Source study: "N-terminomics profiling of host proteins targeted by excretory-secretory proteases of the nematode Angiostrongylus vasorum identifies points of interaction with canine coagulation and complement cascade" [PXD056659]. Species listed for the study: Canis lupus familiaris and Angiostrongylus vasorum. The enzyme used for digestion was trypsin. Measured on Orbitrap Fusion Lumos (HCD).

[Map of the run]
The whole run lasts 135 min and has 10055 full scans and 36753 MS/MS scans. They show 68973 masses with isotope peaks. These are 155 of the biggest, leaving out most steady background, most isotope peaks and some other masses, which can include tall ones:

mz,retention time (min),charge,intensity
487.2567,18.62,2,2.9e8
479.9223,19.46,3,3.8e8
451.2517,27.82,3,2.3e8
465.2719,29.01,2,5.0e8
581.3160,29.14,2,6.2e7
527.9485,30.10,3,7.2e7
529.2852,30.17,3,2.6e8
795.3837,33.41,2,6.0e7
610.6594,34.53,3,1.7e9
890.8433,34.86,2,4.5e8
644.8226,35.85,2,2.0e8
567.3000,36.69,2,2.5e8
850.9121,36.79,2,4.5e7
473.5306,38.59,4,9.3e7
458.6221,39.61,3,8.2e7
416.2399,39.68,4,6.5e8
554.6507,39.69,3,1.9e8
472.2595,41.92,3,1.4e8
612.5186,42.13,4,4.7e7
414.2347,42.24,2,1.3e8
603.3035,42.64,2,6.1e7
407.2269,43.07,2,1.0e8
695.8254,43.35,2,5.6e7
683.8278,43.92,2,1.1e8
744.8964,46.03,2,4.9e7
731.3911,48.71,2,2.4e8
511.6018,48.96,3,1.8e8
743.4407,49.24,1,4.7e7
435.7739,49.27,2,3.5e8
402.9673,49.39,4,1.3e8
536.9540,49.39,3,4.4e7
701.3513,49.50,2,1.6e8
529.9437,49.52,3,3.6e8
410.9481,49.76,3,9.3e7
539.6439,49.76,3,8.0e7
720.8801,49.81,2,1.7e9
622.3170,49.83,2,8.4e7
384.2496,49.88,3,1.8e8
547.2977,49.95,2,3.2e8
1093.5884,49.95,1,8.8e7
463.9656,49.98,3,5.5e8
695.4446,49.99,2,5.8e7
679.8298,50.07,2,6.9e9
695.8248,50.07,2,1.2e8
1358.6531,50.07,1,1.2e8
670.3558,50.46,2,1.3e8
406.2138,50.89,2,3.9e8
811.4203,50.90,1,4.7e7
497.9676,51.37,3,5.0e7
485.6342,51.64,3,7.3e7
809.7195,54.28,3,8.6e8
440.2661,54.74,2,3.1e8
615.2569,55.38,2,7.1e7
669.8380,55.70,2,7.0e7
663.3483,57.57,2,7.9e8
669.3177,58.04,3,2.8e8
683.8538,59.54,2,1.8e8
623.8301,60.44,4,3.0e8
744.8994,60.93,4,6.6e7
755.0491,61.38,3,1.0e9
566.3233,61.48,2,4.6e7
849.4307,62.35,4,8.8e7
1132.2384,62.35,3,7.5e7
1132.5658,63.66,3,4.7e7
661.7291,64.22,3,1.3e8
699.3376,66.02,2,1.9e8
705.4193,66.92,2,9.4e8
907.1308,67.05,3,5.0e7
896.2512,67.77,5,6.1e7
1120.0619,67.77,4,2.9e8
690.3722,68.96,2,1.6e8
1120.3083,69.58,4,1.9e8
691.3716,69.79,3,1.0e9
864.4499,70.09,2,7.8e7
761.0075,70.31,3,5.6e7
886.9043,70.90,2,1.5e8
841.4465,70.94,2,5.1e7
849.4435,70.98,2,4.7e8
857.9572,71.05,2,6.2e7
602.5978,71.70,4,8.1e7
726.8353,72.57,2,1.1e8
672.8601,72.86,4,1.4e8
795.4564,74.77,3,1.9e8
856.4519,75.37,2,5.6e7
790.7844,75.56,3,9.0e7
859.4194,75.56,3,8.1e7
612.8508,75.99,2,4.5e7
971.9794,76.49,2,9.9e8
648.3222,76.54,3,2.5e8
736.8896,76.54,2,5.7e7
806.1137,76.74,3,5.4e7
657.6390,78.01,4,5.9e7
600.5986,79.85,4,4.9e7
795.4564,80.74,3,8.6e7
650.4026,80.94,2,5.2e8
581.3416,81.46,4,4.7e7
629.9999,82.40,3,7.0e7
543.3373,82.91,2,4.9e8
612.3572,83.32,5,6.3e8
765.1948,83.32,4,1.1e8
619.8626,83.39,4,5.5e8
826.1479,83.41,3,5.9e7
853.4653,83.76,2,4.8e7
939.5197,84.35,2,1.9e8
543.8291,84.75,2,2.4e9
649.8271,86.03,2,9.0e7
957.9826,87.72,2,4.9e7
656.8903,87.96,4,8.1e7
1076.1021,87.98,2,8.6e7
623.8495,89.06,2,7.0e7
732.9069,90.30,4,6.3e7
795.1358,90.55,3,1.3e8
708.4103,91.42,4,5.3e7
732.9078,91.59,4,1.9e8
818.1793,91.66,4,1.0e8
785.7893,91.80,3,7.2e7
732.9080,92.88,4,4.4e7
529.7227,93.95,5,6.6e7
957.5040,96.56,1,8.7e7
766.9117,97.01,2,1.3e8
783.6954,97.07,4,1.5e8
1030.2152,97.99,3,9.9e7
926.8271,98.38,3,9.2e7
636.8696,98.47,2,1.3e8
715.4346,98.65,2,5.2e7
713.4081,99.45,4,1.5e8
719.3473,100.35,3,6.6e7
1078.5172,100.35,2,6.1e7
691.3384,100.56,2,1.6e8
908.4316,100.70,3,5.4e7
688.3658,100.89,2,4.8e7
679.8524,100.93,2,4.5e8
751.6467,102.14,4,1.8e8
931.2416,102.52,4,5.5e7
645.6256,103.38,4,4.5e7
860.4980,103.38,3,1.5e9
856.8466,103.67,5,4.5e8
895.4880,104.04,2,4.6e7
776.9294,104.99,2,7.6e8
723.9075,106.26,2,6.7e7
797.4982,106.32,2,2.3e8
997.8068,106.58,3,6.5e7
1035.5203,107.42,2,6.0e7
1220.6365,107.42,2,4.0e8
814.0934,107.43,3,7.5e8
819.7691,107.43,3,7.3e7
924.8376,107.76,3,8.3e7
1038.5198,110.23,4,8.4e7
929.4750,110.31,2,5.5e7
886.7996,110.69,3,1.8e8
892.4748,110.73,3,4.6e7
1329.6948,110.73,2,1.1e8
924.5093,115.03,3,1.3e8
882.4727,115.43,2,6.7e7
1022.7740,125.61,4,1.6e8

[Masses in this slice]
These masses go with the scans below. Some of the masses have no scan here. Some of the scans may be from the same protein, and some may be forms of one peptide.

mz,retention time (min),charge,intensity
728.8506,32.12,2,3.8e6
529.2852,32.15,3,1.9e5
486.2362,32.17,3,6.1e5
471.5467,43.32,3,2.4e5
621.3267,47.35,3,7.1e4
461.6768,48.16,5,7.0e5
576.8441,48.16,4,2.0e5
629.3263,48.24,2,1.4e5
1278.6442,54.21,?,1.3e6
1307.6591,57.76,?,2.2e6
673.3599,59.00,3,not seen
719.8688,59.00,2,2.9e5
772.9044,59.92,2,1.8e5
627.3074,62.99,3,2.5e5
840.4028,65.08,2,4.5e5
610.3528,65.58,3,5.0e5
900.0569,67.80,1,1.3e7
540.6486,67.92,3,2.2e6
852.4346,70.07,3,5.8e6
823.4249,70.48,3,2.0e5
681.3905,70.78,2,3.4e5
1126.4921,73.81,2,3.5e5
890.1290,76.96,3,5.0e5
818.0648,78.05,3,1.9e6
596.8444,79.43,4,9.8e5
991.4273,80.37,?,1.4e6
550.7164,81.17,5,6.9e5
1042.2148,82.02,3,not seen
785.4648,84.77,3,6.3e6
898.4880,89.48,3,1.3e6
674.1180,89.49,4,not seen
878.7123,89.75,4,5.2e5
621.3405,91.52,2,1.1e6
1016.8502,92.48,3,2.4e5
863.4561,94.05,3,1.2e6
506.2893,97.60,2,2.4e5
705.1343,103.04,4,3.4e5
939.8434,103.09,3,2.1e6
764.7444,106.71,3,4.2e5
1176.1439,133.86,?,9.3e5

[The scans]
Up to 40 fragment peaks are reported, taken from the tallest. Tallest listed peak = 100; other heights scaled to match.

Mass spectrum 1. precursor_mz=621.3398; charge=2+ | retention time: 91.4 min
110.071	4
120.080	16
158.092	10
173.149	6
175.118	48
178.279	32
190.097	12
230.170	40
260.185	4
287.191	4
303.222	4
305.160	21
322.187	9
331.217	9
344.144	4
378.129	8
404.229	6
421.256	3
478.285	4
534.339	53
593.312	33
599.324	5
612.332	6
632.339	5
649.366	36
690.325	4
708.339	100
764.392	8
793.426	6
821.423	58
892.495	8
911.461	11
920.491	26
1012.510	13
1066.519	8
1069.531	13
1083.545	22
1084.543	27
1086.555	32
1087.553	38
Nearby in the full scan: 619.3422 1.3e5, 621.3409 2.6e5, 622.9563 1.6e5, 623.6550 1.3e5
Peaks accounted for: imm F (120.080), y1-NH3 (158.092), y1 (175.118), intact tag (230.170), a1 (303.222), y2-NH3 (305.160), y2 (322.187), b1 (331.217), internal DDL (344.144), internal FDD (378.129), y3-NH3 (404.229), y3 (421.256), b2 (478.285), y4 (534.339), b3 (593.312), precursor-H2O++ (612.332), y5-NH3 (632.339), y5 (649.366), b4-H2O (690.325), b4 (708.339), y6 (764.392), a5 (793.426), b5 (821.423), a6 (892.495), y7 (911.461), b6 (920.491)
Best candidate: [+229.1629]-TFDDLVFR
ID confidence: 99%

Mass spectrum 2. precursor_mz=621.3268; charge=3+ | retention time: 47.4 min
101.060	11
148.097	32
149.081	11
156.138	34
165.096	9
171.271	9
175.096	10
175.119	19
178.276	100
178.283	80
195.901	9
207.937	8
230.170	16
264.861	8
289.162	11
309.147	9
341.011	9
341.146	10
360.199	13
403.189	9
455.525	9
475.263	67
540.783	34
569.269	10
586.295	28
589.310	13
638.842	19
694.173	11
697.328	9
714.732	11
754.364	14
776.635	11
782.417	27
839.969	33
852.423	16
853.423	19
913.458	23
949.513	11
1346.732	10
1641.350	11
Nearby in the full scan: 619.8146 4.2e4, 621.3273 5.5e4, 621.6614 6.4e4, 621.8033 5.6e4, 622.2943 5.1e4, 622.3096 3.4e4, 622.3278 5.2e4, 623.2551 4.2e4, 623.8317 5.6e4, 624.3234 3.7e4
Peaks accounted for: y1 (175.119), intact tag (230.170), internal PEN (341.146), y3 (360.199), b4++ (475.263), b5++ (540.783), y5-NH3 (569.269), y5 (586.295), b6++ (589.310), b7++ (638.842), y7 (782.417), y8 (913.458), b4 (949.513)
Best candidate: [+229.1629]-K[+229.1629]SC[+57.0215]DMPVPENAR
ID confidence: 99%

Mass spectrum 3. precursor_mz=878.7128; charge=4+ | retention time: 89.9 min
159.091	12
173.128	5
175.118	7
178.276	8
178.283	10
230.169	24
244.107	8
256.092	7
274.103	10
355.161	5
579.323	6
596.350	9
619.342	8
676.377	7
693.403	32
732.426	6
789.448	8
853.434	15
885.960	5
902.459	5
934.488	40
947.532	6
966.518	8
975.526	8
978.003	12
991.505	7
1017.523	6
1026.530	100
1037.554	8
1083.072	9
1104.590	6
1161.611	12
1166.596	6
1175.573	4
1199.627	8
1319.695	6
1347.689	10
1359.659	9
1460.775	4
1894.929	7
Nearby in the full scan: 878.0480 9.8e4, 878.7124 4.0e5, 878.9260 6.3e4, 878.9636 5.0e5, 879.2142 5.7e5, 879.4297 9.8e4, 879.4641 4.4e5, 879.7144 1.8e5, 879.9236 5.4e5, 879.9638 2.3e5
Peaks accounted for: imm W (159.091), y1 (175.118), intact tag (230.169), internal GW (244.107), b3-H2O (256.092), b3 (274.103), b4-H2O (355.161), y5-NH3 (579.323), y5 (596.350), internal C[+57.0215]TK[+229.1629] (619.342), y6-NH3 (676.377), y6 (693.403), internal C[+57.0215]TK[+229.1629]L (732.426), y7 (853.434), y13++ (885.960), internal PSC[+57.0215]K[+229.1629]EA (902.459), y14++ (934.488), y8 (966.518), y15++ (978.003), b7 (991.505), y16-H2O++ (1017.523), y16++ (1026.530), y9 (1037.554), y17++ (1083.072), b8 (1104.590), b9 (1161.611), y10 (1166.596), a10 (1319.695), b10 (1347.689), b11 (1460.775)
Best candidate: GDTVC[+57.0215]TK[+229.1629]LGWIPSPSC[+57.0215]K[+229.1629]EALC[+57.0215]PPPNIR
ID confidence: 99%

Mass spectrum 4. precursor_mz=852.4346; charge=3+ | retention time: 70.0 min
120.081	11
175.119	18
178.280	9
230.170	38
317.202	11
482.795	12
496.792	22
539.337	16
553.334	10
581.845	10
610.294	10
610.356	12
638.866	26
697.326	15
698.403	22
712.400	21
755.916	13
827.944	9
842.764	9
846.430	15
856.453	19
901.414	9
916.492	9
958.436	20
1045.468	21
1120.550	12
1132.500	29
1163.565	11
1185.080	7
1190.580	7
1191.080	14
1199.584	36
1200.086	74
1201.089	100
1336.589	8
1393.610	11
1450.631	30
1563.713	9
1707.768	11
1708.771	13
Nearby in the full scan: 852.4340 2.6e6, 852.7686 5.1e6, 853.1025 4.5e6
Peaks accounted for: imm F (120.081), y1 (175.119), intact tag (230.170), b1 (317.202), b6++ (496.792), b7++ (553.334), b8++ (581.845), y6 (610.294), b9++ (610.356), b10++ (638.866), y7 (697.326), b11++ (712.400), b12++ (755.916), b14++ (827.944), precursor-H2O+++ (846.430), b15++ (856.453), y9 (901.414), y10 (958.436), y11 (1045.468), y12 (1132.500), y14 (1336.589), y15 (1393.610), y16 (1450.631), y17 (1563.713), y19 (1707.768), y19 isotope (1708.771)
Best candidate: [+229.1629]-SSSK[+229.1629]GSIGGGFSSGGFSGGSFSR
ID confidence: 50%
Could also be: [+229.1629]-SSSK[+229.1629]GSLGGGFSSGGFSGGSFSR - 50%
Leucine and isoleucine cannot be told apart here.

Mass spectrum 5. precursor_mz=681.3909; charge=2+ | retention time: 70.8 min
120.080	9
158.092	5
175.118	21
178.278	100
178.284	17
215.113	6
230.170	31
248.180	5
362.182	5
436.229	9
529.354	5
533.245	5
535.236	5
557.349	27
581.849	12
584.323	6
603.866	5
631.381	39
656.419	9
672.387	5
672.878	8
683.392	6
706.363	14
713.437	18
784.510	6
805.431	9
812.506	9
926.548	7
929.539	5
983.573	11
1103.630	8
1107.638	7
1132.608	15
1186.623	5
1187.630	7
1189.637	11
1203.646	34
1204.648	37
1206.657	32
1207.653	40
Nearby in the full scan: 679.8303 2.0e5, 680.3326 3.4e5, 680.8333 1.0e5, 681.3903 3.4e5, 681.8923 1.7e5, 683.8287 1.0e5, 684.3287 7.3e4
Peaks accounted for: imm F (120.080), y1-NH3 (158.092), y1 (175.118), y2-NH3 (215.113), intact tag (230.170), y3-NH3 (362.182), y4 (436.229), a2 (529.354), y5-NH3 (533.245), b2 (557.349), b3 (656.419), precursor-H2O++ (672.387), precursor-NH3++ (672.878), y7 (706.363), b4 (713.437), a5 (784.510), y8 (805.431), b5 (812.506), b6 (926.548), b7 (983.573)
Best candidate: [+229.1629]-VK[+100.0160]VGVNGFGR
ID confidence: 90%

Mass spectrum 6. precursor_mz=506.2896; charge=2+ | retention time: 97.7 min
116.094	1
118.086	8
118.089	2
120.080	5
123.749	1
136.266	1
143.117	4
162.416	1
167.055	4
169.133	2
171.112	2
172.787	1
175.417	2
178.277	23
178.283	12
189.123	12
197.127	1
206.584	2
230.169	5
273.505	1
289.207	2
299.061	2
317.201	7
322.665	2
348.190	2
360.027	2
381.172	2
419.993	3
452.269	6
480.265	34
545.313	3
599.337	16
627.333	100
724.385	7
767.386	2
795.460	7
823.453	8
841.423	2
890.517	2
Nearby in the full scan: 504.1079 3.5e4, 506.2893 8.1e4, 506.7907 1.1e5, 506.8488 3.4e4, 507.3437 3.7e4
Peaks accounted for: y1 (118.086), imm F (120.080), internal PV-CO (169.133), y2-H2O (171.112), y2 (189.123), internal PV (197.127), intact tag (230.169), a1 (289.207), b1 (317.201), a2 (452.269), b2 (480.265), a3 (599.337), b3 (627.333), b4 (724.385), a5 (795.460), b5 (823.453)
Best candidate: [+229.1629]-SYFPVAV
ID confidence: 99%

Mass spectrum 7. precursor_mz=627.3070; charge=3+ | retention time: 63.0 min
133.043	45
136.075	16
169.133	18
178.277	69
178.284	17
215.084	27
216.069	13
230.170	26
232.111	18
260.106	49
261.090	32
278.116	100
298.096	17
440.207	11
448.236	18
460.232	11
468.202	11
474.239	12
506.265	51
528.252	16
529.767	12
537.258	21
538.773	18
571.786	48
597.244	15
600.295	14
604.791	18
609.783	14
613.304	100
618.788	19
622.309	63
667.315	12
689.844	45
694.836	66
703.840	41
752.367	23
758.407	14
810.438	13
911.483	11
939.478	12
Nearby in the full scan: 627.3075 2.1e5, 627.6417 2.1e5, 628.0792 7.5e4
Peaks accounted for: imm C(cam) (133.043), imm Y (136.075), intact tag (230.170), y2-H2O (260.106), y2 (278.116), internal C[+57.0215]H (298.096), a4 (440.207), b4 (468.202), y4 (474.239), b7++ (506.265), b8++ (571.786), b5 (597.244), b9-H2O++ (613.304), b9++ (622.309), b10-H2O++ (694.836), b10++ (703.840), b11++ (752.367)
Best candidate: AVC[+57.0215]HEGK[+229.1629]MTYPVC[+57.0215]V
ID confidence: 99%

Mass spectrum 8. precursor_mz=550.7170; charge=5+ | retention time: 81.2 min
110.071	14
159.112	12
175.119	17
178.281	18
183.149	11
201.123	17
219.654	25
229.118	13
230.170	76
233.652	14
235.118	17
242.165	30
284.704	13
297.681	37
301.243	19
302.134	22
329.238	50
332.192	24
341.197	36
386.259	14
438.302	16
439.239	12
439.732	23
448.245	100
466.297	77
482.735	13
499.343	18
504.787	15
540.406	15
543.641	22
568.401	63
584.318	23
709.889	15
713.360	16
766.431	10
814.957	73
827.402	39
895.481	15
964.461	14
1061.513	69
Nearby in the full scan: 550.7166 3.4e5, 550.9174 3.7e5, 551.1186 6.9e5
Peaks accounted for: imm H (110.071), y1 (175.119), internal DL-CO (201.123), internal DL (229.118), intact tag (230.170), b2++ (233.652), internal PH (235.118), b3++ (297.681), a1 (301.243), internal SVD (302.134), b1 (329.238), b4-H2O++ (332.192), b4++ (341.197), a2 (438.302), b6-H2O++ (439.239), b6-NH3++ (439.732), b6++ (448.245), b2 (466.297), y7++ (482.735), b7++ (504.787), y11+++ (543.641), internal PLK[+229.1629] (568.401), y4 (584.318), y9++ (709.889), y5 (713.360), y10++ (766.431), y11++ (814.957), y6 (827.402), b6 (895.481), y7 (964.461), y8 (1061.513)
Best candidate: [+229.1629]-VHQSVDLLPLK[+229.1629]PHNEYVFR
ID confidence: 99%

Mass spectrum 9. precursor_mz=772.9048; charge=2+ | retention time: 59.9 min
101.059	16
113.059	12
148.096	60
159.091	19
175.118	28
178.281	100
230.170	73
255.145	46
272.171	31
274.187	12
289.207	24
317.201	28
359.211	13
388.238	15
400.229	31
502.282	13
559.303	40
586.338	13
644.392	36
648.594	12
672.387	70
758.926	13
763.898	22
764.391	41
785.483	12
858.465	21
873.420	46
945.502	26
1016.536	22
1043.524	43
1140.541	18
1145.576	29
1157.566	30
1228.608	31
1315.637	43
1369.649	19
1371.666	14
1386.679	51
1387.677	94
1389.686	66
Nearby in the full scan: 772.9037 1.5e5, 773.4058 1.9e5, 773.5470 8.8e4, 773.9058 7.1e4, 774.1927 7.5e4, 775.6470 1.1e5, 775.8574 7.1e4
Peaks accounted for: imm W (159.091), y1 (175.118), intact tag (230.170), y2-NH3 (255.145), y2 (272.171), a1 (289.207), b1 (317.201), b2 (388.238), y3 (400.229), b3 (502.282), b4 (559.303), a5 (644.392), b5 (672.387), precursor-H2O++ (763.898), precursor-NH3++ (764.391), b6 (858.465), y7 (873.420), b7 (945.502), b8 (1016.536), y9 (1043.524), y10-NH3 (1140.541), b9 (1145.576), y10 (1157.566), y11 (1228.608)
Best candidate: [+229.1629]-SANGIWSAEQPR
ID confidence: 99%

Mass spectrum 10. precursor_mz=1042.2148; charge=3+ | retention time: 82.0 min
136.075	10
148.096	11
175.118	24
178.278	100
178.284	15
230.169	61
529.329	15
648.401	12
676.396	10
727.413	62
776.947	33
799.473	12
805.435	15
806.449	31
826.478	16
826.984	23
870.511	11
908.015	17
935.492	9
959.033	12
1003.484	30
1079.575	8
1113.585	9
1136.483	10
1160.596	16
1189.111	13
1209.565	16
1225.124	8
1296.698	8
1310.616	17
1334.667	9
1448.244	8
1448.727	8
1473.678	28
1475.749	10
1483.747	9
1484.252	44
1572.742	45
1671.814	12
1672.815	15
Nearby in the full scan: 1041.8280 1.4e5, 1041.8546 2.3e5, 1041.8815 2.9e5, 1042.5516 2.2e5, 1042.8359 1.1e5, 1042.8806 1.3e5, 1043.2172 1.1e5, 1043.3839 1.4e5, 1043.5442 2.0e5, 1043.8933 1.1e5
Peaks accounted for: imm Y (136.075), y1 (175.118), intact tag (230.169), b3 (529.329), a4 (648.401), b4 (676.396), b9++ (727.413), b10++ (776.947), b5 (805.435), y7 (806.449), b11++ (826.478), b11++ isotope (826.984), b12++ (908.015), y8 (935.492), y18++ (1160.596), y10 (1209.565), y19++ (1225.124), y11 (1310.616), y12 (1473.678), b22++ (1475.749), y13 (1572.742), y14 (1671.814), y14 isotope (1672.815)
Best candidate: GNK[+229.1629]FEYGAK[+229.1629]VVYTC[+57.0215]NEGYQLIGR
ID confidence: 99%

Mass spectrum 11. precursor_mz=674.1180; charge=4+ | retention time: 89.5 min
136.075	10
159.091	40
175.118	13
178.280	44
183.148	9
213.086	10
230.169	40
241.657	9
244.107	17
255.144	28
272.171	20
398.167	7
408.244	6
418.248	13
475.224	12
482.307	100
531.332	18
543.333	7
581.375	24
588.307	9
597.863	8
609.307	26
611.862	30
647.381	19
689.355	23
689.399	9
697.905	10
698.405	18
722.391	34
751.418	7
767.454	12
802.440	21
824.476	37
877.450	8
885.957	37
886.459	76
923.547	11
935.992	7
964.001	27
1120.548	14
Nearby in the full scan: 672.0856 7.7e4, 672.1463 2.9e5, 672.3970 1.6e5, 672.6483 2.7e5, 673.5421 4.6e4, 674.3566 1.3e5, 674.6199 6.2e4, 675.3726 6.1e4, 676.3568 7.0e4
Peaks accounted for: imm Y (136.075), imm W (159.091), y1 (175.118), intact tag (230.169), y4++ (241.657), internal GW (244.107), y2-NH3 (255.144), y2 (272.171), b2 (418.248), y4 (482.307), b3 (531.332), y5 (581.375), b7++ (611.862), b8++ (647.381), b9++ (697.905), b5 (751.418), y6 (767.454), y7 (824.476), b12-NH3++ (877.450), b12++ (885.957), b12++ isotope (886.459), y8 (923.547), b14++ (964.001)
Best candidate: [+229.1629]-STIYGNK[+229.1629]ATC[+57.0215]TDVGWVPLPR
ID confidence: 99%

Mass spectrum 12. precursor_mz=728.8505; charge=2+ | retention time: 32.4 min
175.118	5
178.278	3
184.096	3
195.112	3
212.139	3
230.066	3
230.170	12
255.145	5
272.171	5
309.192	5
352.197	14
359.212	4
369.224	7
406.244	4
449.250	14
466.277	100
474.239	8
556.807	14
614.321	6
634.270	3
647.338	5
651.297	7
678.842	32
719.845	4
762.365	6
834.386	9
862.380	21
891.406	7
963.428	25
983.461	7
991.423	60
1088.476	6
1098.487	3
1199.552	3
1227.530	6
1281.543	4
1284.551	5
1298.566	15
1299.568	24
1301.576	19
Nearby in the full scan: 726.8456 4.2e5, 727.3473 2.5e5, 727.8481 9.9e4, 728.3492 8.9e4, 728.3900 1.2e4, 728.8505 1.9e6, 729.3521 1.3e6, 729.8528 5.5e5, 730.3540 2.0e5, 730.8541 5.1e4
Peaks accounted for: y1 (175.118), internal PP (195.112), intact tag (230.170), y2-NH3 (255.145), y2 (272.171), y3-NH3 (352.197), b1 (359.212), y3 (369.224), y4-NH3 (449.250), y4 (466.277), b2 (474.239), b3 (634.270), precursor-H2O++ (719.845), a4 (834.386), b4 (862.380), a5 (963.428), y7 (983.461), b5 (991.423), b6 (1088.476), y8 (1098.487)
Best candidate: [+229.1629]-EDC[+57.0215]K[+100.0160]EPPPR
ID confidence: 90%

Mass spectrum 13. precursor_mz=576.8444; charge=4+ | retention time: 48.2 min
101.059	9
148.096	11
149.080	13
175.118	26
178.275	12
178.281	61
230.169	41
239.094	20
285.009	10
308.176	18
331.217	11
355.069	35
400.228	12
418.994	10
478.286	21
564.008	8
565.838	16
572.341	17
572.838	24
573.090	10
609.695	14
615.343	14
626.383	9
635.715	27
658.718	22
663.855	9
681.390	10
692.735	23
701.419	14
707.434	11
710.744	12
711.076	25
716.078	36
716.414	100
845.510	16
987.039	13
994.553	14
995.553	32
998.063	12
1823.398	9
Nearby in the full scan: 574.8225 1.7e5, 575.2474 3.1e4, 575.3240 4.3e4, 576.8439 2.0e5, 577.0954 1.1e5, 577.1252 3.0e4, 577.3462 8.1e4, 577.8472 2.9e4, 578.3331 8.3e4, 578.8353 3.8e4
Peaks accounted for: y1 (175.118), intact tag (230.169), b3++ (308.176), b1 (331.217), y3 (400.228), b2 (478.286), y10+++ (564.008), precursor-H2O++++ (572.341), y11+++ (609.695), b3 (615.343), b10+++ (635.715), y12+++ (658.718), y8++ (707.434), b12+++ (710.744), b12+++ isotope (711.076), y10++ (845.510)
Best candidate: [+229.1629]-TFHYLK[+229.1629]NGQK[+229.1629]PQR
ID confidence: 99%

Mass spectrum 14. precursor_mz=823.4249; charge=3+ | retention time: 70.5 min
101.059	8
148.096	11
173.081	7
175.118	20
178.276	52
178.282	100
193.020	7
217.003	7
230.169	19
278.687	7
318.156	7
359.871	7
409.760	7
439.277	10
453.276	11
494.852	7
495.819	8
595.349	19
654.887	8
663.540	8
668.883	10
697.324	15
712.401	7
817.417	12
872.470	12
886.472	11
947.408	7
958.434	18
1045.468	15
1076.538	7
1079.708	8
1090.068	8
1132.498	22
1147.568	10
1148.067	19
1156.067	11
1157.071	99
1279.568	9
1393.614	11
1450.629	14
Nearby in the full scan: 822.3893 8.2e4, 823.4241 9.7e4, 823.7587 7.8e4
Peaks accounted for: y1 (175.118), intact tag (230.169), b4++ (409.760), b5++ (453.276), b9++ (595.349), b10++ (668.883), y7 (697.324), b11++ (712.401), precursor-H2O+++ (817.417), b15++ (886.472), y10 (958.434), y11 (1045.468), y21++ (1076.538), y12 (1132.498), b21++ (1147.568), b21++ isotope (1148.067), y13 (1279.568), y15 (1393.614), y16 (1450.629)
Best candidate: [+229.1629]-SSK[+229.1629]GSIGGGFSSGGFSGGSFSR
ID confidence: 50%
Could also be: [+229.1629]-SSK[+229.1629]GSLGGGFSSGGFSGGSFSR - 50%
Leucine and isoleucine cannot be told apart here.

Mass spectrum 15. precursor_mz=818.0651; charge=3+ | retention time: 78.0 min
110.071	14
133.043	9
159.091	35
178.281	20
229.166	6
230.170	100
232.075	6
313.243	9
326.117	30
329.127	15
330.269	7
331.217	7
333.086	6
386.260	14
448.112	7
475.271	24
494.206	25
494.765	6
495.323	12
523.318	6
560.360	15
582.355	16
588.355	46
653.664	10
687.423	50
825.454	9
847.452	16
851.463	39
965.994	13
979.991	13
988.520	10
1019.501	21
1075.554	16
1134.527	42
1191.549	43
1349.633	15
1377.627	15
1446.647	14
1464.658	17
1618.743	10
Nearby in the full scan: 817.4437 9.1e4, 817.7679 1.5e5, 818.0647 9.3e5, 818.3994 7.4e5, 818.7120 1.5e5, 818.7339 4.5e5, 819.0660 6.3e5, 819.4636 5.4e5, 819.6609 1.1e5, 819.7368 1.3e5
Peaks accounted for: imm H (110.071), imm C(cam) (133.043), imm W (159.091), intact tag (230.170), internal AC[+57.0215] (232.075), y2 (326.117), internal PAC[+57.0215] (329.127), b1 (331.217), internal C[+57.0215]GD (333.086), internal C[+57.0215]GDD (448.112), b3 (475.271), y4 (494.206), y6++ (494.765), internal HK[+229.1629] (495.323), a4 (560.360), internal SHK[+229.1629] (582.355), b4 (588.355), b5 (687.423), b6 (847.452), y5 (851.463), b14++ (979.991), y6 (988.520), b8 (1019.501), y7 (1075.554), b9 (1134.527), b10 (1191.549), a11 (1349.633), b11 (1377.627), b12-H2O (1446.647), b12 (1464.658)
Best candidate: [+229.1629]-TGSIVC[+57.0215]GDDGWSHK[+229.1629]PAC[+57.0215]F
ID confidence: 99%

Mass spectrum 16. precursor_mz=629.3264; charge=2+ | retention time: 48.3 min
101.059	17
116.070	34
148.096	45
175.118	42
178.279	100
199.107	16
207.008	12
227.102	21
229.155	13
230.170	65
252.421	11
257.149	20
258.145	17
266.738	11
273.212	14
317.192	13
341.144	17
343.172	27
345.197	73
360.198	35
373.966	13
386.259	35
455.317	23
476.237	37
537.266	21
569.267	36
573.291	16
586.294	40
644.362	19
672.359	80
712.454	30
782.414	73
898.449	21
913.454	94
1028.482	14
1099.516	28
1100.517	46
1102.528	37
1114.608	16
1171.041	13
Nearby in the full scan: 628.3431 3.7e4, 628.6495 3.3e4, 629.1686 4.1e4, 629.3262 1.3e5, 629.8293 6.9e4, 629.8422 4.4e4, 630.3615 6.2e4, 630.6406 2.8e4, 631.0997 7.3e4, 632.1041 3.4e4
Relative to scan 2, the neutral mass is about 604.32 Da lighter. Recurring here: that scan's y1, y3, y5, y7 and y8. Moved by the same mass: scan 2's b4 to 345.197 (b1 here).
Peaks accounted for: y1 (175.118), internal PE-CO (199.107), internal PE (227.102), intact tag (230.170), internal PEN (341.144), y3-NH3 (343.172), b1 (345.197), y3 (360.198), b2 (476.237), internal PVPEN (537.266), y5-NH3 (569.267), b3 (573.291), y5 (586.294), a4 (644.362), b4 (672.359), y7 (782.414), b6 (898.449), y8 (913.454)
Best candidate: [+229.1629]-DMPVPENAR
ID confidence: 99%

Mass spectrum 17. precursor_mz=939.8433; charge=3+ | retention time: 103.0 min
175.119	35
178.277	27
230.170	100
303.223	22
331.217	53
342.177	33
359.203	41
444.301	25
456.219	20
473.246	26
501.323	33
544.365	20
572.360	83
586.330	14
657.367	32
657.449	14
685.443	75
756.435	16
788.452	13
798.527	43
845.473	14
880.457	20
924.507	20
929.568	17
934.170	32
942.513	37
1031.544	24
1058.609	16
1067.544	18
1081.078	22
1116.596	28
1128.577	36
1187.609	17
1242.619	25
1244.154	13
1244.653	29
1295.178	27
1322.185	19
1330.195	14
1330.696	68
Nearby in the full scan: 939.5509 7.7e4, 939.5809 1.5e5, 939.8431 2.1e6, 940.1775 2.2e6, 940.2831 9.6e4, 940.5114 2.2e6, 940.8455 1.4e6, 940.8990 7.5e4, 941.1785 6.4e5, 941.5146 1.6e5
Peaks accounted for: y1 (175.119), intact tag (230.170), a1 (303.223), b1 (331.217), y3-NH3 (342.177), y3 (359.203), b2 (444.301), y4-NH3 (456.219), y4 (473.246), b3 (501.323), a4 (544.365), b4 (572.360), y5 (586.330), y6 (657.367), a5 (657.449), b5 (685.443), y7 (756.435), b10++ (788.452), b6 (798.527), b11++ (845.473), y13++ (880.457), y8-H2O (924.507), b7 (929.568), precursor-NH3+++ (934.170), y8 (942.513), b14++ (1031.544), b8 (1058.609), b15++ (1081.078), b16++ (1116.596), y10 (1128.577), y19++ (1187.609), y11 (1242.619), y20++ (1244.154), y20++ isotope (1244.653)
Best candidate: [+229.1629]-TLGAIIMEC[+57.0215]K[+229.1629]NGEWVALNPSR
ID confidence: 99%

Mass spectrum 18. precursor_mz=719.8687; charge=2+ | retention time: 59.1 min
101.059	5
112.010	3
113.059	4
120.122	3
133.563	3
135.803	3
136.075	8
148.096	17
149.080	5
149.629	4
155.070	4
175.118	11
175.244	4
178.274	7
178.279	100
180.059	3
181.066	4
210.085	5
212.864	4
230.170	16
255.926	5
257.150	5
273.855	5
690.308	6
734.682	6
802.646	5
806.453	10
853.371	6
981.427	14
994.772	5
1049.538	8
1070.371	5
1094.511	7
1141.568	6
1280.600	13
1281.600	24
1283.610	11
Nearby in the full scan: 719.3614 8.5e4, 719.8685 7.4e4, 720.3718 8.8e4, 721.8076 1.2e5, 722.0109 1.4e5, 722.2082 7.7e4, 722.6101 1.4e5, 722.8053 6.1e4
Peaks accounted for: imm Y (136.075), y1 (175.118), intact tag (230.170), b4 (690.308), y7 (806.453), b5 (853.371), b6 (981.427), y9 (1049.538), b7 (1094.511)
Best candidate: [+229.1629]-C[+57.0215]NEGYQLIGR
ID confidence: 99%

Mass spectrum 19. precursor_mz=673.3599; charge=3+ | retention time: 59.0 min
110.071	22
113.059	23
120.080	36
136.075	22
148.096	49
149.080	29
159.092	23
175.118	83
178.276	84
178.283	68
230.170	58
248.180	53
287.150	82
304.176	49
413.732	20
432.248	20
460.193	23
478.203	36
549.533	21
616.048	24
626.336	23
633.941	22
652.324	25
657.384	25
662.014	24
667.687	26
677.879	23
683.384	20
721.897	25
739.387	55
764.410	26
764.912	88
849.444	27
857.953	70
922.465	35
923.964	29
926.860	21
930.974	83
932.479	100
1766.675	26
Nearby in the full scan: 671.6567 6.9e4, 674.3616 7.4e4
Peaks accounted for: imm F (120.080), imm Y (136.075), imm W (159.092), y1 (175.118), intact tag (230.170), b2-NH3 (287.150), b2 (304.176), b8++ (626.336), precursor-NH3+++ (667.687), y9++ (677.879), b10++ (764.410), y11++ (764.912), y12-NH3++ (849.444), y12++ (857.953)
Best candidate: FRWSSETK[+229.1629]LYSQTR
ID confidence: 85%

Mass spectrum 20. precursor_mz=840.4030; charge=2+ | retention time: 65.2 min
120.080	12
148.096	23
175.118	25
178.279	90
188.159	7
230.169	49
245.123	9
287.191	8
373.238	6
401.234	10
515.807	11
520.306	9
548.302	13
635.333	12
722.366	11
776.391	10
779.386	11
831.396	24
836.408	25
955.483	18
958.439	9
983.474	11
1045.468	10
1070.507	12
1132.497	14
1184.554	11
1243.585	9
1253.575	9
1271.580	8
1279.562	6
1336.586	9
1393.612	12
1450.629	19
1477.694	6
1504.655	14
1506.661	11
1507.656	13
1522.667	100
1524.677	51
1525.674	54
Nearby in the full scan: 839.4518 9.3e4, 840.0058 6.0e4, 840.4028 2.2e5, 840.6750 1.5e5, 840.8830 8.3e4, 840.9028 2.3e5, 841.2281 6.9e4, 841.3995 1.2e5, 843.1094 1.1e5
Peaks accounted for: imm F (120.080), y1 (175.118), intact tag (230.169), y2-NH3 (245.123), b1 (287.191), a3 (373.238), b3 (401.234), a4 (520.306), b4 (548.302), b5 (635.333), b6 (722.366), b7 (779.386), precursor-H2O++ (831.396), b8 (836.408), a9 (955.483), y10 (958.439), b9 (983.474), y11 (1045.468), b10 (1070.507), y12 (1132.497), b12 (1184.554), a13 (1243.585), b13-H2O (1253.575), b13 (1271.580), y13 (1279.562), y14 (1336.586), y15 (1393.612)
Best candidate: [+229.1629]-GGGFSSGGFSGGSFSR
ID confidence: 99%

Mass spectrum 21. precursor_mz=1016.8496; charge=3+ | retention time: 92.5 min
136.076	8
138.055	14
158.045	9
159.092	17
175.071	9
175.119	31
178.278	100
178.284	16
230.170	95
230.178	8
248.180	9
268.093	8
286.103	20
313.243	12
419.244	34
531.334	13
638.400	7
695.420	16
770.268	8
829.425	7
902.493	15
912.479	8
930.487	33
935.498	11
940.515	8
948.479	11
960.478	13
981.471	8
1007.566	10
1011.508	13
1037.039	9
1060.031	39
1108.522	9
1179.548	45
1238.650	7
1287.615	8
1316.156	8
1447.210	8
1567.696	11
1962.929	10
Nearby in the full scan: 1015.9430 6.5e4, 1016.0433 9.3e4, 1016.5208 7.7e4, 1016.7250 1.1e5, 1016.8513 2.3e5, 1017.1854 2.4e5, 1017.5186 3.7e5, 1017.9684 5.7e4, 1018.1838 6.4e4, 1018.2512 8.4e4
Peaks accounted for: imm W (159.092), y1 (175.119), intact tag (230.170), y3 (419.244), a5 (902.493), b5-H2O (912.479), b5 (930.487), b11++ (935.498), internal PPK[+229.1629]C[+57.0215]LD (940.515), y8 (948.479), y15++ (1011.508), y16++ (1060.031), y9 (1108.522), y10 (1179.548), y13 (1567.696)
Best candidate: [+229.1629]-GQWTK[+100.0160]PPK[+229.1629]C[+57.0215]LDAC[+57.0215]VVSEDIMR
ID confidence: 40%

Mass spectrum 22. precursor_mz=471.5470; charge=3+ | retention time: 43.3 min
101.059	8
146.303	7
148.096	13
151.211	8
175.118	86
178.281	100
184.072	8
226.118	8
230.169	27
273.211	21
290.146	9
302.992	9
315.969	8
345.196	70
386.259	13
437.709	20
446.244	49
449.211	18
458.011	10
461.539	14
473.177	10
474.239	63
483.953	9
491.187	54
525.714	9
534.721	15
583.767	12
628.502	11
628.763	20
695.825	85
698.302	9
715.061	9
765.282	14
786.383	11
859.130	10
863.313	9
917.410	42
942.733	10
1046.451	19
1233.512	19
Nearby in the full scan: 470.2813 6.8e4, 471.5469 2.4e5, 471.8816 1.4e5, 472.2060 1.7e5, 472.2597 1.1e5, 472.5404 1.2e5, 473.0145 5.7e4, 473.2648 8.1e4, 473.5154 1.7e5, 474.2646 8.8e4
Peaks accounted for: none made
Best candidate: no confident match

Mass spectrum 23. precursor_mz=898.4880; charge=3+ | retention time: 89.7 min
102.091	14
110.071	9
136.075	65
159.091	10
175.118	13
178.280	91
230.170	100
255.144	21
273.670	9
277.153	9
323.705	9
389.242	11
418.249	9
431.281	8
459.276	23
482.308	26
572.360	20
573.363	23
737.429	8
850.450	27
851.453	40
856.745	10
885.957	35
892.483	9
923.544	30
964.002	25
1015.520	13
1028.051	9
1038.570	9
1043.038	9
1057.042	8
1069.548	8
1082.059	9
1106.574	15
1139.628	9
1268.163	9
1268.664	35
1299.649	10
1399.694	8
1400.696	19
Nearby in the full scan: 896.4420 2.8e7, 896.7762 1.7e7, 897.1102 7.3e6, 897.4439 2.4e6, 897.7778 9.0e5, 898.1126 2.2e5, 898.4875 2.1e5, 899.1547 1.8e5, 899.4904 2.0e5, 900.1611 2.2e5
The same neutral mass as scan 11, in a different charge state and at about the same time. The peaks in common include scan 11's b2, b12++, b14++, y1, y4 and y8.
Peaks accounted for: imm Y (136.075), imm W (159.091), y1 (175.118), intact tag (230.170), y2-NH3 (255.144), b2 (418.249), y4 (482.308), b12++ (885.957), precursor-H2O+++ (892.483), y8 (923.544), b14++ (964.002), y9 (1038.570), b15++ (1057.042), y17++ (1082.059), b16++ (1106.574), y10 (1139.628), y11 (1299.649), y12 (1400.696)
Best candidate: [+229.1629]-STIYGNK[+229.1629]ATC[+57.0215]TDVGWVPLPR
ID confidence: 99%

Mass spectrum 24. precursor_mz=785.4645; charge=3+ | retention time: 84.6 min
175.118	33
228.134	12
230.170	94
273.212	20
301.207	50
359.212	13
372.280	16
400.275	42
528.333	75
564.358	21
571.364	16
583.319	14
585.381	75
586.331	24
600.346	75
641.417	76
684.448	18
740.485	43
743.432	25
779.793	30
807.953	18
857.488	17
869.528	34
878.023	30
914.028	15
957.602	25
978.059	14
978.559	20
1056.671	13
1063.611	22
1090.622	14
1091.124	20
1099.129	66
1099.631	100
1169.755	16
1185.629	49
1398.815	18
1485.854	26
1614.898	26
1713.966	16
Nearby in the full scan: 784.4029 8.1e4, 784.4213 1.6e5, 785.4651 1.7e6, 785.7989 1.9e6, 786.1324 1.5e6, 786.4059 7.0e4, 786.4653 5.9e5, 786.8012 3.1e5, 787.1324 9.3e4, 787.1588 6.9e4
Peaks accounted for: y1 (175.118), intact tag (230.170), b1 (359.212), y6-NH3 (583.319), y9++ (585.381), y6 (600.346), y13++ (743.432), precursor-NH3+++ (779.793), b6 (869.528), b13++ (878.023), y7 (957.602), y8 (1056.671), y9 (1169.755), b10 (1185.629), y12 (1398.815), y13 (1485.854)
Best candidate: [+229.1629]-EVQLVASGGDLVK[+229.1629]PAGSLR
ID confidence: 75%

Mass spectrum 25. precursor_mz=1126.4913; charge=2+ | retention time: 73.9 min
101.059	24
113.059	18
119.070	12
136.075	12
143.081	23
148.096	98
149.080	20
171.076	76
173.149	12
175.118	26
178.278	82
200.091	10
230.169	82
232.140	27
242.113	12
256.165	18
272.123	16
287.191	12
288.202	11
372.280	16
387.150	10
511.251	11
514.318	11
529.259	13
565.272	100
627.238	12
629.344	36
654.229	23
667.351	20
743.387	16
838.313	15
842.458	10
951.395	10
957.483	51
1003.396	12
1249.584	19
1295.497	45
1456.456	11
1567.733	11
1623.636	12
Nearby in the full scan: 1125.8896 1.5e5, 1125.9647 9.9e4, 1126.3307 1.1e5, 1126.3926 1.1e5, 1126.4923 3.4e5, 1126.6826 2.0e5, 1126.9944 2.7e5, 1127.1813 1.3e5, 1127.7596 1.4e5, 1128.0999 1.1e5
Peaks accounted for: imm Y (136.075), y1 (175.118), intact tag (230.169), y2 (232.140), b1 (287.191), a2 (372.280), b3 (514.318), y5 (565.272), b4 (629.344), b5 (743.387), b6 (842.458), b7 (957.483), y8 (1003.396), b9 (1249.584), y10 (1295.497), y13 (1623.636)
Best candidate: [+229.1629]-GLNDNVDYEC[+57.0215]YDGFEGR
ID confidence: 99%

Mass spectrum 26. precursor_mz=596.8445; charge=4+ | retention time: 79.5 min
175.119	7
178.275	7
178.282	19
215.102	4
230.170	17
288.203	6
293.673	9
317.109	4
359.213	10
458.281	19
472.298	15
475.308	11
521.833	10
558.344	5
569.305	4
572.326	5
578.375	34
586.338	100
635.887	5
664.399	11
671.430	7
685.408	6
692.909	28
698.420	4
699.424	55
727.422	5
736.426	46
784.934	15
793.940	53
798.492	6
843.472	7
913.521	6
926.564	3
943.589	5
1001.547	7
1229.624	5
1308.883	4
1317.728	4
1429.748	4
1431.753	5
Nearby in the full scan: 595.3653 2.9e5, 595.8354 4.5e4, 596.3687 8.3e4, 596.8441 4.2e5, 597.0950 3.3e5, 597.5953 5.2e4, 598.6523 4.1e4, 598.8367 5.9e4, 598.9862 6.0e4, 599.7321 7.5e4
Peaks accounted for: y1 (175.119), internal VD (215.102), intact tag (230.170), y2 (288.203), y6++ (293.673), internal DSGG (317.109), b1 (359.213), b2 (458.281), y7++ (472.298), y8++ (521.833), a3 (558.344), y9++ (578.375), b3 (586.338), y10++ (635.887), y11++ (664.399), a4 (671.430), y12++ (692.909), b4 (699.424), y13-H2O++ (727.422), y13++ (736.426), y14-H2O++ (784.934), y14++ (793.940), b5 (798.492), y15++ (843.472), b6 (913.521), y7-NH3 (926.564), y7 (943.589), b10 (1229.624)
Best candidate: [+229.1629]-EVQLVDSGGDLVK[+229.1629]PGGSLR
ID confidence: 75%

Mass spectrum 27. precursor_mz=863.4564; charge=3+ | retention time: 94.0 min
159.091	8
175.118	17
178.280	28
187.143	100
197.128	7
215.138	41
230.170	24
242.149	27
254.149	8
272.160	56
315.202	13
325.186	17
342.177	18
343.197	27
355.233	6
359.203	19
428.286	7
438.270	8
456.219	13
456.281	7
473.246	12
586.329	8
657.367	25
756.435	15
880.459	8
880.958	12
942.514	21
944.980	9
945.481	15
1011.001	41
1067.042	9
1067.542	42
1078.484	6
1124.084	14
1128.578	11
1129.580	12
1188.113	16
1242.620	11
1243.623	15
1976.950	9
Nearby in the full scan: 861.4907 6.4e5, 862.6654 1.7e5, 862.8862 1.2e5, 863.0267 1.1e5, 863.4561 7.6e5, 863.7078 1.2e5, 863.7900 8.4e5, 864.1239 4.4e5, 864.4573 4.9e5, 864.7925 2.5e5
Against scan 17, the neutral mass is about 229.16 Da lighter. The peaks in common include that scan's y4, y5, y6, y7, y8, y10, y11 and y13++. Moved by the same mass: that scan's b2 to 215.138, b3 to 272.160, b4 to 343.197, b5 to 456.281.
Peaks accounted for: imm W (159.091), y1 (175.118), a2 (187.143), b2-H2O (197.128), b2 (215.138), intact tag (230.170), internal LGA (242.149), b3-H2O (254.149), b3 (272.160), a4 (315.202), b4-H2O (325.186), y3-NH3 (342.177), b4 (343.197), internal LGAI (355.233), y3 (359.203), a5 (428.286), b5-H2O (438.270), y4-NH3 (456.219), b5 (456.281), y4 (473.246), y5 (586.329), y6 (657.367), y7 (756.435), y13++ (880.459), y13++ isotope (880.958), y8 (942.514), y14++ (944.980), y14++ isotope (945.481), y16++ (1067.042), y10 (1128.578), y10 isotope (1129.580), y11 (1242.620), y11 isotope (1243.623)
Best candidate: TLGAIIMEC[+57.0215]K[+229.1629]NGEWVALNPSR
ID confidence: 99%

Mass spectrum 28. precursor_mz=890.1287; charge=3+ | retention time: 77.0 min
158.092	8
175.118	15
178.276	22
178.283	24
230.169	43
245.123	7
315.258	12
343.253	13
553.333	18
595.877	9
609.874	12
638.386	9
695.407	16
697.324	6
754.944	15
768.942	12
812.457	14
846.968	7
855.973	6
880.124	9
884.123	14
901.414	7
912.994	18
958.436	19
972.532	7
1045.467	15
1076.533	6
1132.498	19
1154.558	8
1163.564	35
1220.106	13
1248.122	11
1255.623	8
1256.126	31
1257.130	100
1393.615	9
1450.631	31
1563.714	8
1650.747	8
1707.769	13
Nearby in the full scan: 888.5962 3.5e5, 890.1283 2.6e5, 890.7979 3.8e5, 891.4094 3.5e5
Peaks accounted for: y1-NH3 (158.092), y1 (175.118), intact tag (230.169), y2-NH3 (245.123), a1 (315.258), b1 (343.253), b7++ (553.333), b8++ (609.874), b9++ (638.386), b11++ (695.407), y7 (697.324), b12++ (768.942), b13++ (812.457), b14-H2O++ (846.968), b14++ (855.973), precursor-H2O+++ (884.123), y9 (901.414), b16++ (912.994), y10 (958.436), y11 (1045.467), y21++ (1076.533), y12 (1132.498), y23-H2O++ (1154.558), y23++ (1163.564), y15 (1393.615), y16 (1450.631), y17 (1563.714), y18 (1650.747), y19 (1707.769)
Best candidate: [+229.1629]-ISSSK[+229.1629]GSIGGGFSSGGFSGGSFSR
ID confidence: 50%
Could also be: [+229.1629]-ISSSK[+229.1629]GSLGGGFSSGGFSGGSFSR - 50%
Leucine and isoleucine cannot be told apart here.

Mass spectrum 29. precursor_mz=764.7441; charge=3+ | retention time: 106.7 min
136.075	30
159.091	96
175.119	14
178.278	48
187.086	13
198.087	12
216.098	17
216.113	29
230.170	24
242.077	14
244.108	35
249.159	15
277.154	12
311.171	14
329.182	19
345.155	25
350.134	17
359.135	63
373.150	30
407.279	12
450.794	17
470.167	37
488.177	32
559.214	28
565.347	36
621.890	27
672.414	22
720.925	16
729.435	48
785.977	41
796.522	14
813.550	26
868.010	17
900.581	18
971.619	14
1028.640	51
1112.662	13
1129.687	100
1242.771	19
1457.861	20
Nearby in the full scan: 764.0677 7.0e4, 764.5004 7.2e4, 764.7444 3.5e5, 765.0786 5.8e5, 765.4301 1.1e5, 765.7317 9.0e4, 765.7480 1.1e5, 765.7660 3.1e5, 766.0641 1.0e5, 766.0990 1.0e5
Peaks accounted for: imm Y (136.075), imm W (159.091), y1 (175.119), internal NT-H2O (198.087), internal NT (216.098), internal GW-CO (216.113), intact tag (230.170), internal GW (244.108), internal YI-CO (249.159), internal YI (277.154), internal INT-H2O (311.171), internal INT (329.182), a3 (345.155), internal DAY (350.134), internal GWD (359.135), b3 (373.150), y5++ (407.279), y6++ (450.794), b4-H2O (470.167), b4 (488.177), b5 (559.214), y9++ (565.347), y10++ (621.890), y11++ (672.414), y12-NH3++ (720.925), y12++ (729.435), y13++ (785.977), y5-NH3 (796.522), y5 (813.550), y6 (900.581), y7 (971.619), y8 (1028.640), y9-NH3 (1112.662), y9 (1129.687), y10 (1242.771), y12 (1457.861)
Best candidate: [+42.0106]-SGWDAYINTITGASPAIK[+229.1629]R
ID confidence: 99%

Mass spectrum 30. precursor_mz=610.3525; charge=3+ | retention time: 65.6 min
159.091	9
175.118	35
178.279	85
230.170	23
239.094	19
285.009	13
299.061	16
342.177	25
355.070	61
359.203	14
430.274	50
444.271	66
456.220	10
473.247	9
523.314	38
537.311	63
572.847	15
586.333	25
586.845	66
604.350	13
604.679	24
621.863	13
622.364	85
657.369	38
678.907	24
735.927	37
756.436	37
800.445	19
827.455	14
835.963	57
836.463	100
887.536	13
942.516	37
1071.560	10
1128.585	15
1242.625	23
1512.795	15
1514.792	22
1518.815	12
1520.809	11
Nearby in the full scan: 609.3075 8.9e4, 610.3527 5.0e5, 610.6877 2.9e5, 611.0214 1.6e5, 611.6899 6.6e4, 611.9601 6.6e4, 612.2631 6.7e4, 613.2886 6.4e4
Against scan 27, this peptide measures about 759.31 Da lighter. The peaks in common include that scan's y3, y4, y5, y6, y7, y8, y10 and y11.
Peaks accounted for: imm W (159.091), y1 (175.118), intact tag (230.170), y3-NH3 (342.177), y3 (359.203), b4++ (444.271), y4-NH3 (456.220), y4 (473.247), b5++ (537.311), y5 (586.333), b6++ (586.845), precursor-H2O+++ (604.350), precursor-NH3+++ (604.679), b7++ (622.364), y6 (657.369), b8++ (678.907), b9++ (735.927), y7 (756.436), b4 (887.536), y8 (942.516), y9 (1071.560), y10 (1128.585), y11 (1242.625)
Best candidate: [+229.1629]-K[+229.1629]NGEWVALNPSR
ID confidence: 99%

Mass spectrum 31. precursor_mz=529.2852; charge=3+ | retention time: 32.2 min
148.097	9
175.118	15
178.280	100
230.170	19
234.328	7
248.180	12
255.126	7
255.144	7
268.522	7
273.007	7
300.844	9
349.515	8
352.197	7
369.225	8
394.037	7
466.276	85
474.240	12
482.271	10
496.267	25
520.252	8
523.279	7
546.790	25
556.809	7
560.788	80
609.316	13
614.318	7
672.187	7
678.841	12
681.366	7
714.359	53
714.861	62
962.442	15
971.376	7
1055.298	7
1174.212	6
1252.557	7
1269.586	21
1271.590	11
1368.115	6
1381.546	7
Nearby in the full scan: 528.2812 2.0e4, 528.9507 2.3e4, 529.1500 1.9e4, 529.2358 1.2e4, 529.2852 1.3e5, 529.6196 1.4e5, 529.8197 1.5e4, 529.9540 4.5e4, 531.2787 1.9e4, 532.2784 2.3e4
Against scan 12, the neutral mass is about 129.15 Da heavier. The peaks in common include scan 12's b2, y1, y3 and y4.
Peaks accounted for: y1 (175.118), intact tag (230.170), y2-NH3 (255.144), y3-NH3 (352.197), y3 (369.225), y4 (466.276), b2 (474.240), b4++ (496.267), precursor-H2O+++ (523.279), y7++ (556.809), b5++ (560.788), b6++ (609.316), y8++ (614.318)
Best candidate: [+229.1629]-EDC[+57.0215]K[+229.1629]EPPPR
ID confidence: 99%

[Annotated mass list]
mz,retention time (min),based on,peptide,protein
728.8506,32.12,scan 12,[+229.1629]-EDC[+57.0215]K[+100.0160]EPPPR,CFH
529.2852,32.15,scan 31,[+229.1629]-EDC[+57.0215]K[+229.1629]EPPPR,CFH
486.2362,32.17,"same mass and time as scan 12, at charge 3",[+229.1629]-EDC[+57.0215]K[+100.0160]EPPPR,CFH
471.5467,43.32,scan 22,no label,-
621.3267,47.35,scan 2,[+229.1629]-K[+229.1629]SC[+57.0215]DMPVPENAR,CFH
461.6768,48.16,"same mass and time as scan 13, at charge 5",[+229.1629]-TFHYLK[+229.1629]NGQK[+229.1629]PQR,CFH
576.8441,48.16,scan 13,[+229.1629]-TFHYLK[+229.1629]NGQK[+229.1629]PQR,CFH
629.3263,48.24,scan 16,[+229.1629]-DMPVPENAR,CFH
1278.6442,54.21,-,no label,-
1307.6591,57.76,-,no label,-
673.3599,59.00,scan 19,FRWSSETK[+229.1629]LYSQTR,CFH
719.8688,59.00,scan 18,[+229.1629]-C[+57.0215]NEGYQLIGR,CFH
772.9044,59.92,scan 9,[+229.1629]-SANGIWSAEQPR,CFH
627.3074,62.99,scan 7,AVC[+57.0215]HEGK[+229.1629]MTYPVC[+57.0215]V,CFH
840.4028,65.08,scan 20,[+229.1629]-GGGFSSGGFSGGSFSR,KRT10 (or a close relative)
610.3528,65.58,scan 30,[+229.1629]-K[+229.1629]NGEWVALNPSR,CFH
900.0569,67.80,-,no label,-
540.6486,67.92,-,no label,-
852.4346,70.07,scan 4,[+229.1629]-SSSK[+229.1629]GSIGGGFSSGGFSGGSFSR (I or L uncertain),KRT10 (or a close relative)
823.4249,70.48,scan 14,[+229.1629]-SSK[+229.1629]GSIGGGFSSGGFSGGSFSR (I or L uncertain),KRT10 (or a close relative)
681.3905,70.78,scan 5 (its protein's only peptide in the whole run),[+229.1629]-VK[+100.0160]VGVNGFGR,GAPDH (rests on one peptide)
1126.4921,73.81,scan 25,[+229.1629]-GLNDNVDYEC[+57.0215]YDGFEGR,CFH
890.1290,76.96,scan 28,[+229.1629]-ISSSK[+229.1629]GSIGGGFSSGGFSGGSFSR (I or L uncertain),KRT10 (or a close relative)
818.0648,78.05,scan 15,[+229.1629]-TGSIVC[+57.0215]GDDGWSHK[+229.1629]PAC[+57.0215]F,CFH
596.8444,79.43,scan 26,[+229.1629]-EVQLVDSGGDLVK[+229.1629]PGGSLR (uncertain),-
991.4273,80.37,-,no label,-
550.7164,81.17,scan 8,[+229.1629]-VHQSVDLLPLK[+229.1629]PHNEYVFR,Vitellogenin domain-containing protein (A0A0K0CZE1)
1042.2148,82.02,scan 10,GNK[+229.1629]FEYGAK[+229.1629]VVYTC[+57.0215]NEGYQLIGR,CFH
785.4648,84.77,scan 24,[+229.1629]-EVQLVASGGDLVK[+229.1629]PAGSLR (uncertain),-
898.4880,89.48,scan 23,[+229.1629]-STIYGNK[+229.1629]ATC[+57.0215]TDVGWVPLPR,CFH
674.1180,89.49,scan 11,[+229.1629]-STIYGNK[+229.1629]ATC[+57.0215]TDVGWVPLPR,CFH
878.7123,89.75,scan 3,GDTVC[+57.0215]TK[+229.1629]LGWIPSPSC[+57.0215]K[+229.1629]EALC[+57.0215]PPPNIR,CFH
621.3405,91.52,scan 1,[+229.1629]-TFDDLVFR,Vitellogenin domain-containing protein (A0A0K0CZE1)
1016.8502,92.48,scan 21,[+229.1629]-GQWTK[+100.0160]PPK[+229.1629]C[+57.0215]LDAC[+57.0215]VVSEDIMR (only a guess),"CFH, if the peptide is right"
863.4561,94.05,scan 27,TLGAIIMEC[+57.0215]K[+229.1629]NGEWVALNPSR,CFH
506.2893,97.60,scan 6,[+229.1629]-SYFPVAV,CFH
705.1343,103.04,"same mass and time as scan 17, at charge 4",[+229.1629]-TLGAIIMEC[+57.0215]K[+229.1629]NGEWVALNPSR,CFH
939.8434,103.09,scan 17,[+229.1629]-TLGAIIMEC[+57.0215]K[+229.1629]NGEWVALNPSR,CFH
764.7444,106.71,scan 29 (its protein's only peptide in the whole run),[+42.0106]-SGWDAYINTITGASPAIK[+229.1629]R,Profilin (A0A0K0DBT5) (rests on one peptide)
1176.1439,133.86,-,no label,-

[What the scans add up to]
- Scans 1 and 8: 2 peptides of Vitellogenin domain-containing protein (A0A0K0CZE1, Angiostrongylus cantonensis). These scans cover residues 14-32 and 1321-1328 of its 1605 residues.
- Scans 2, 3, 6, 7, 9, 10, 11, 12, 13, 15, 16, 17, 18, 19, 23, 25, 27, 30 and 31: 16 peptides of Complement factor H (CFH, A0A8C0S2A6, Canis lupus). These scans cover residues 19-27, 58-78, 101-123, 193-204, 247-273, 300-319, 341-347, 388-400, 504-515, 524-540, 544-561, 1185-1198 and 1220-1233 of its 1233 residues. Scan 21 may belong here too.
- Scans 4, 14, 20 and 28: 4 peptides of Keratin, type I cytoskeletal 10 (KRT10, Q6EIZ0, Canis lupus). These scans cover residues 30-53 of its 568 residues.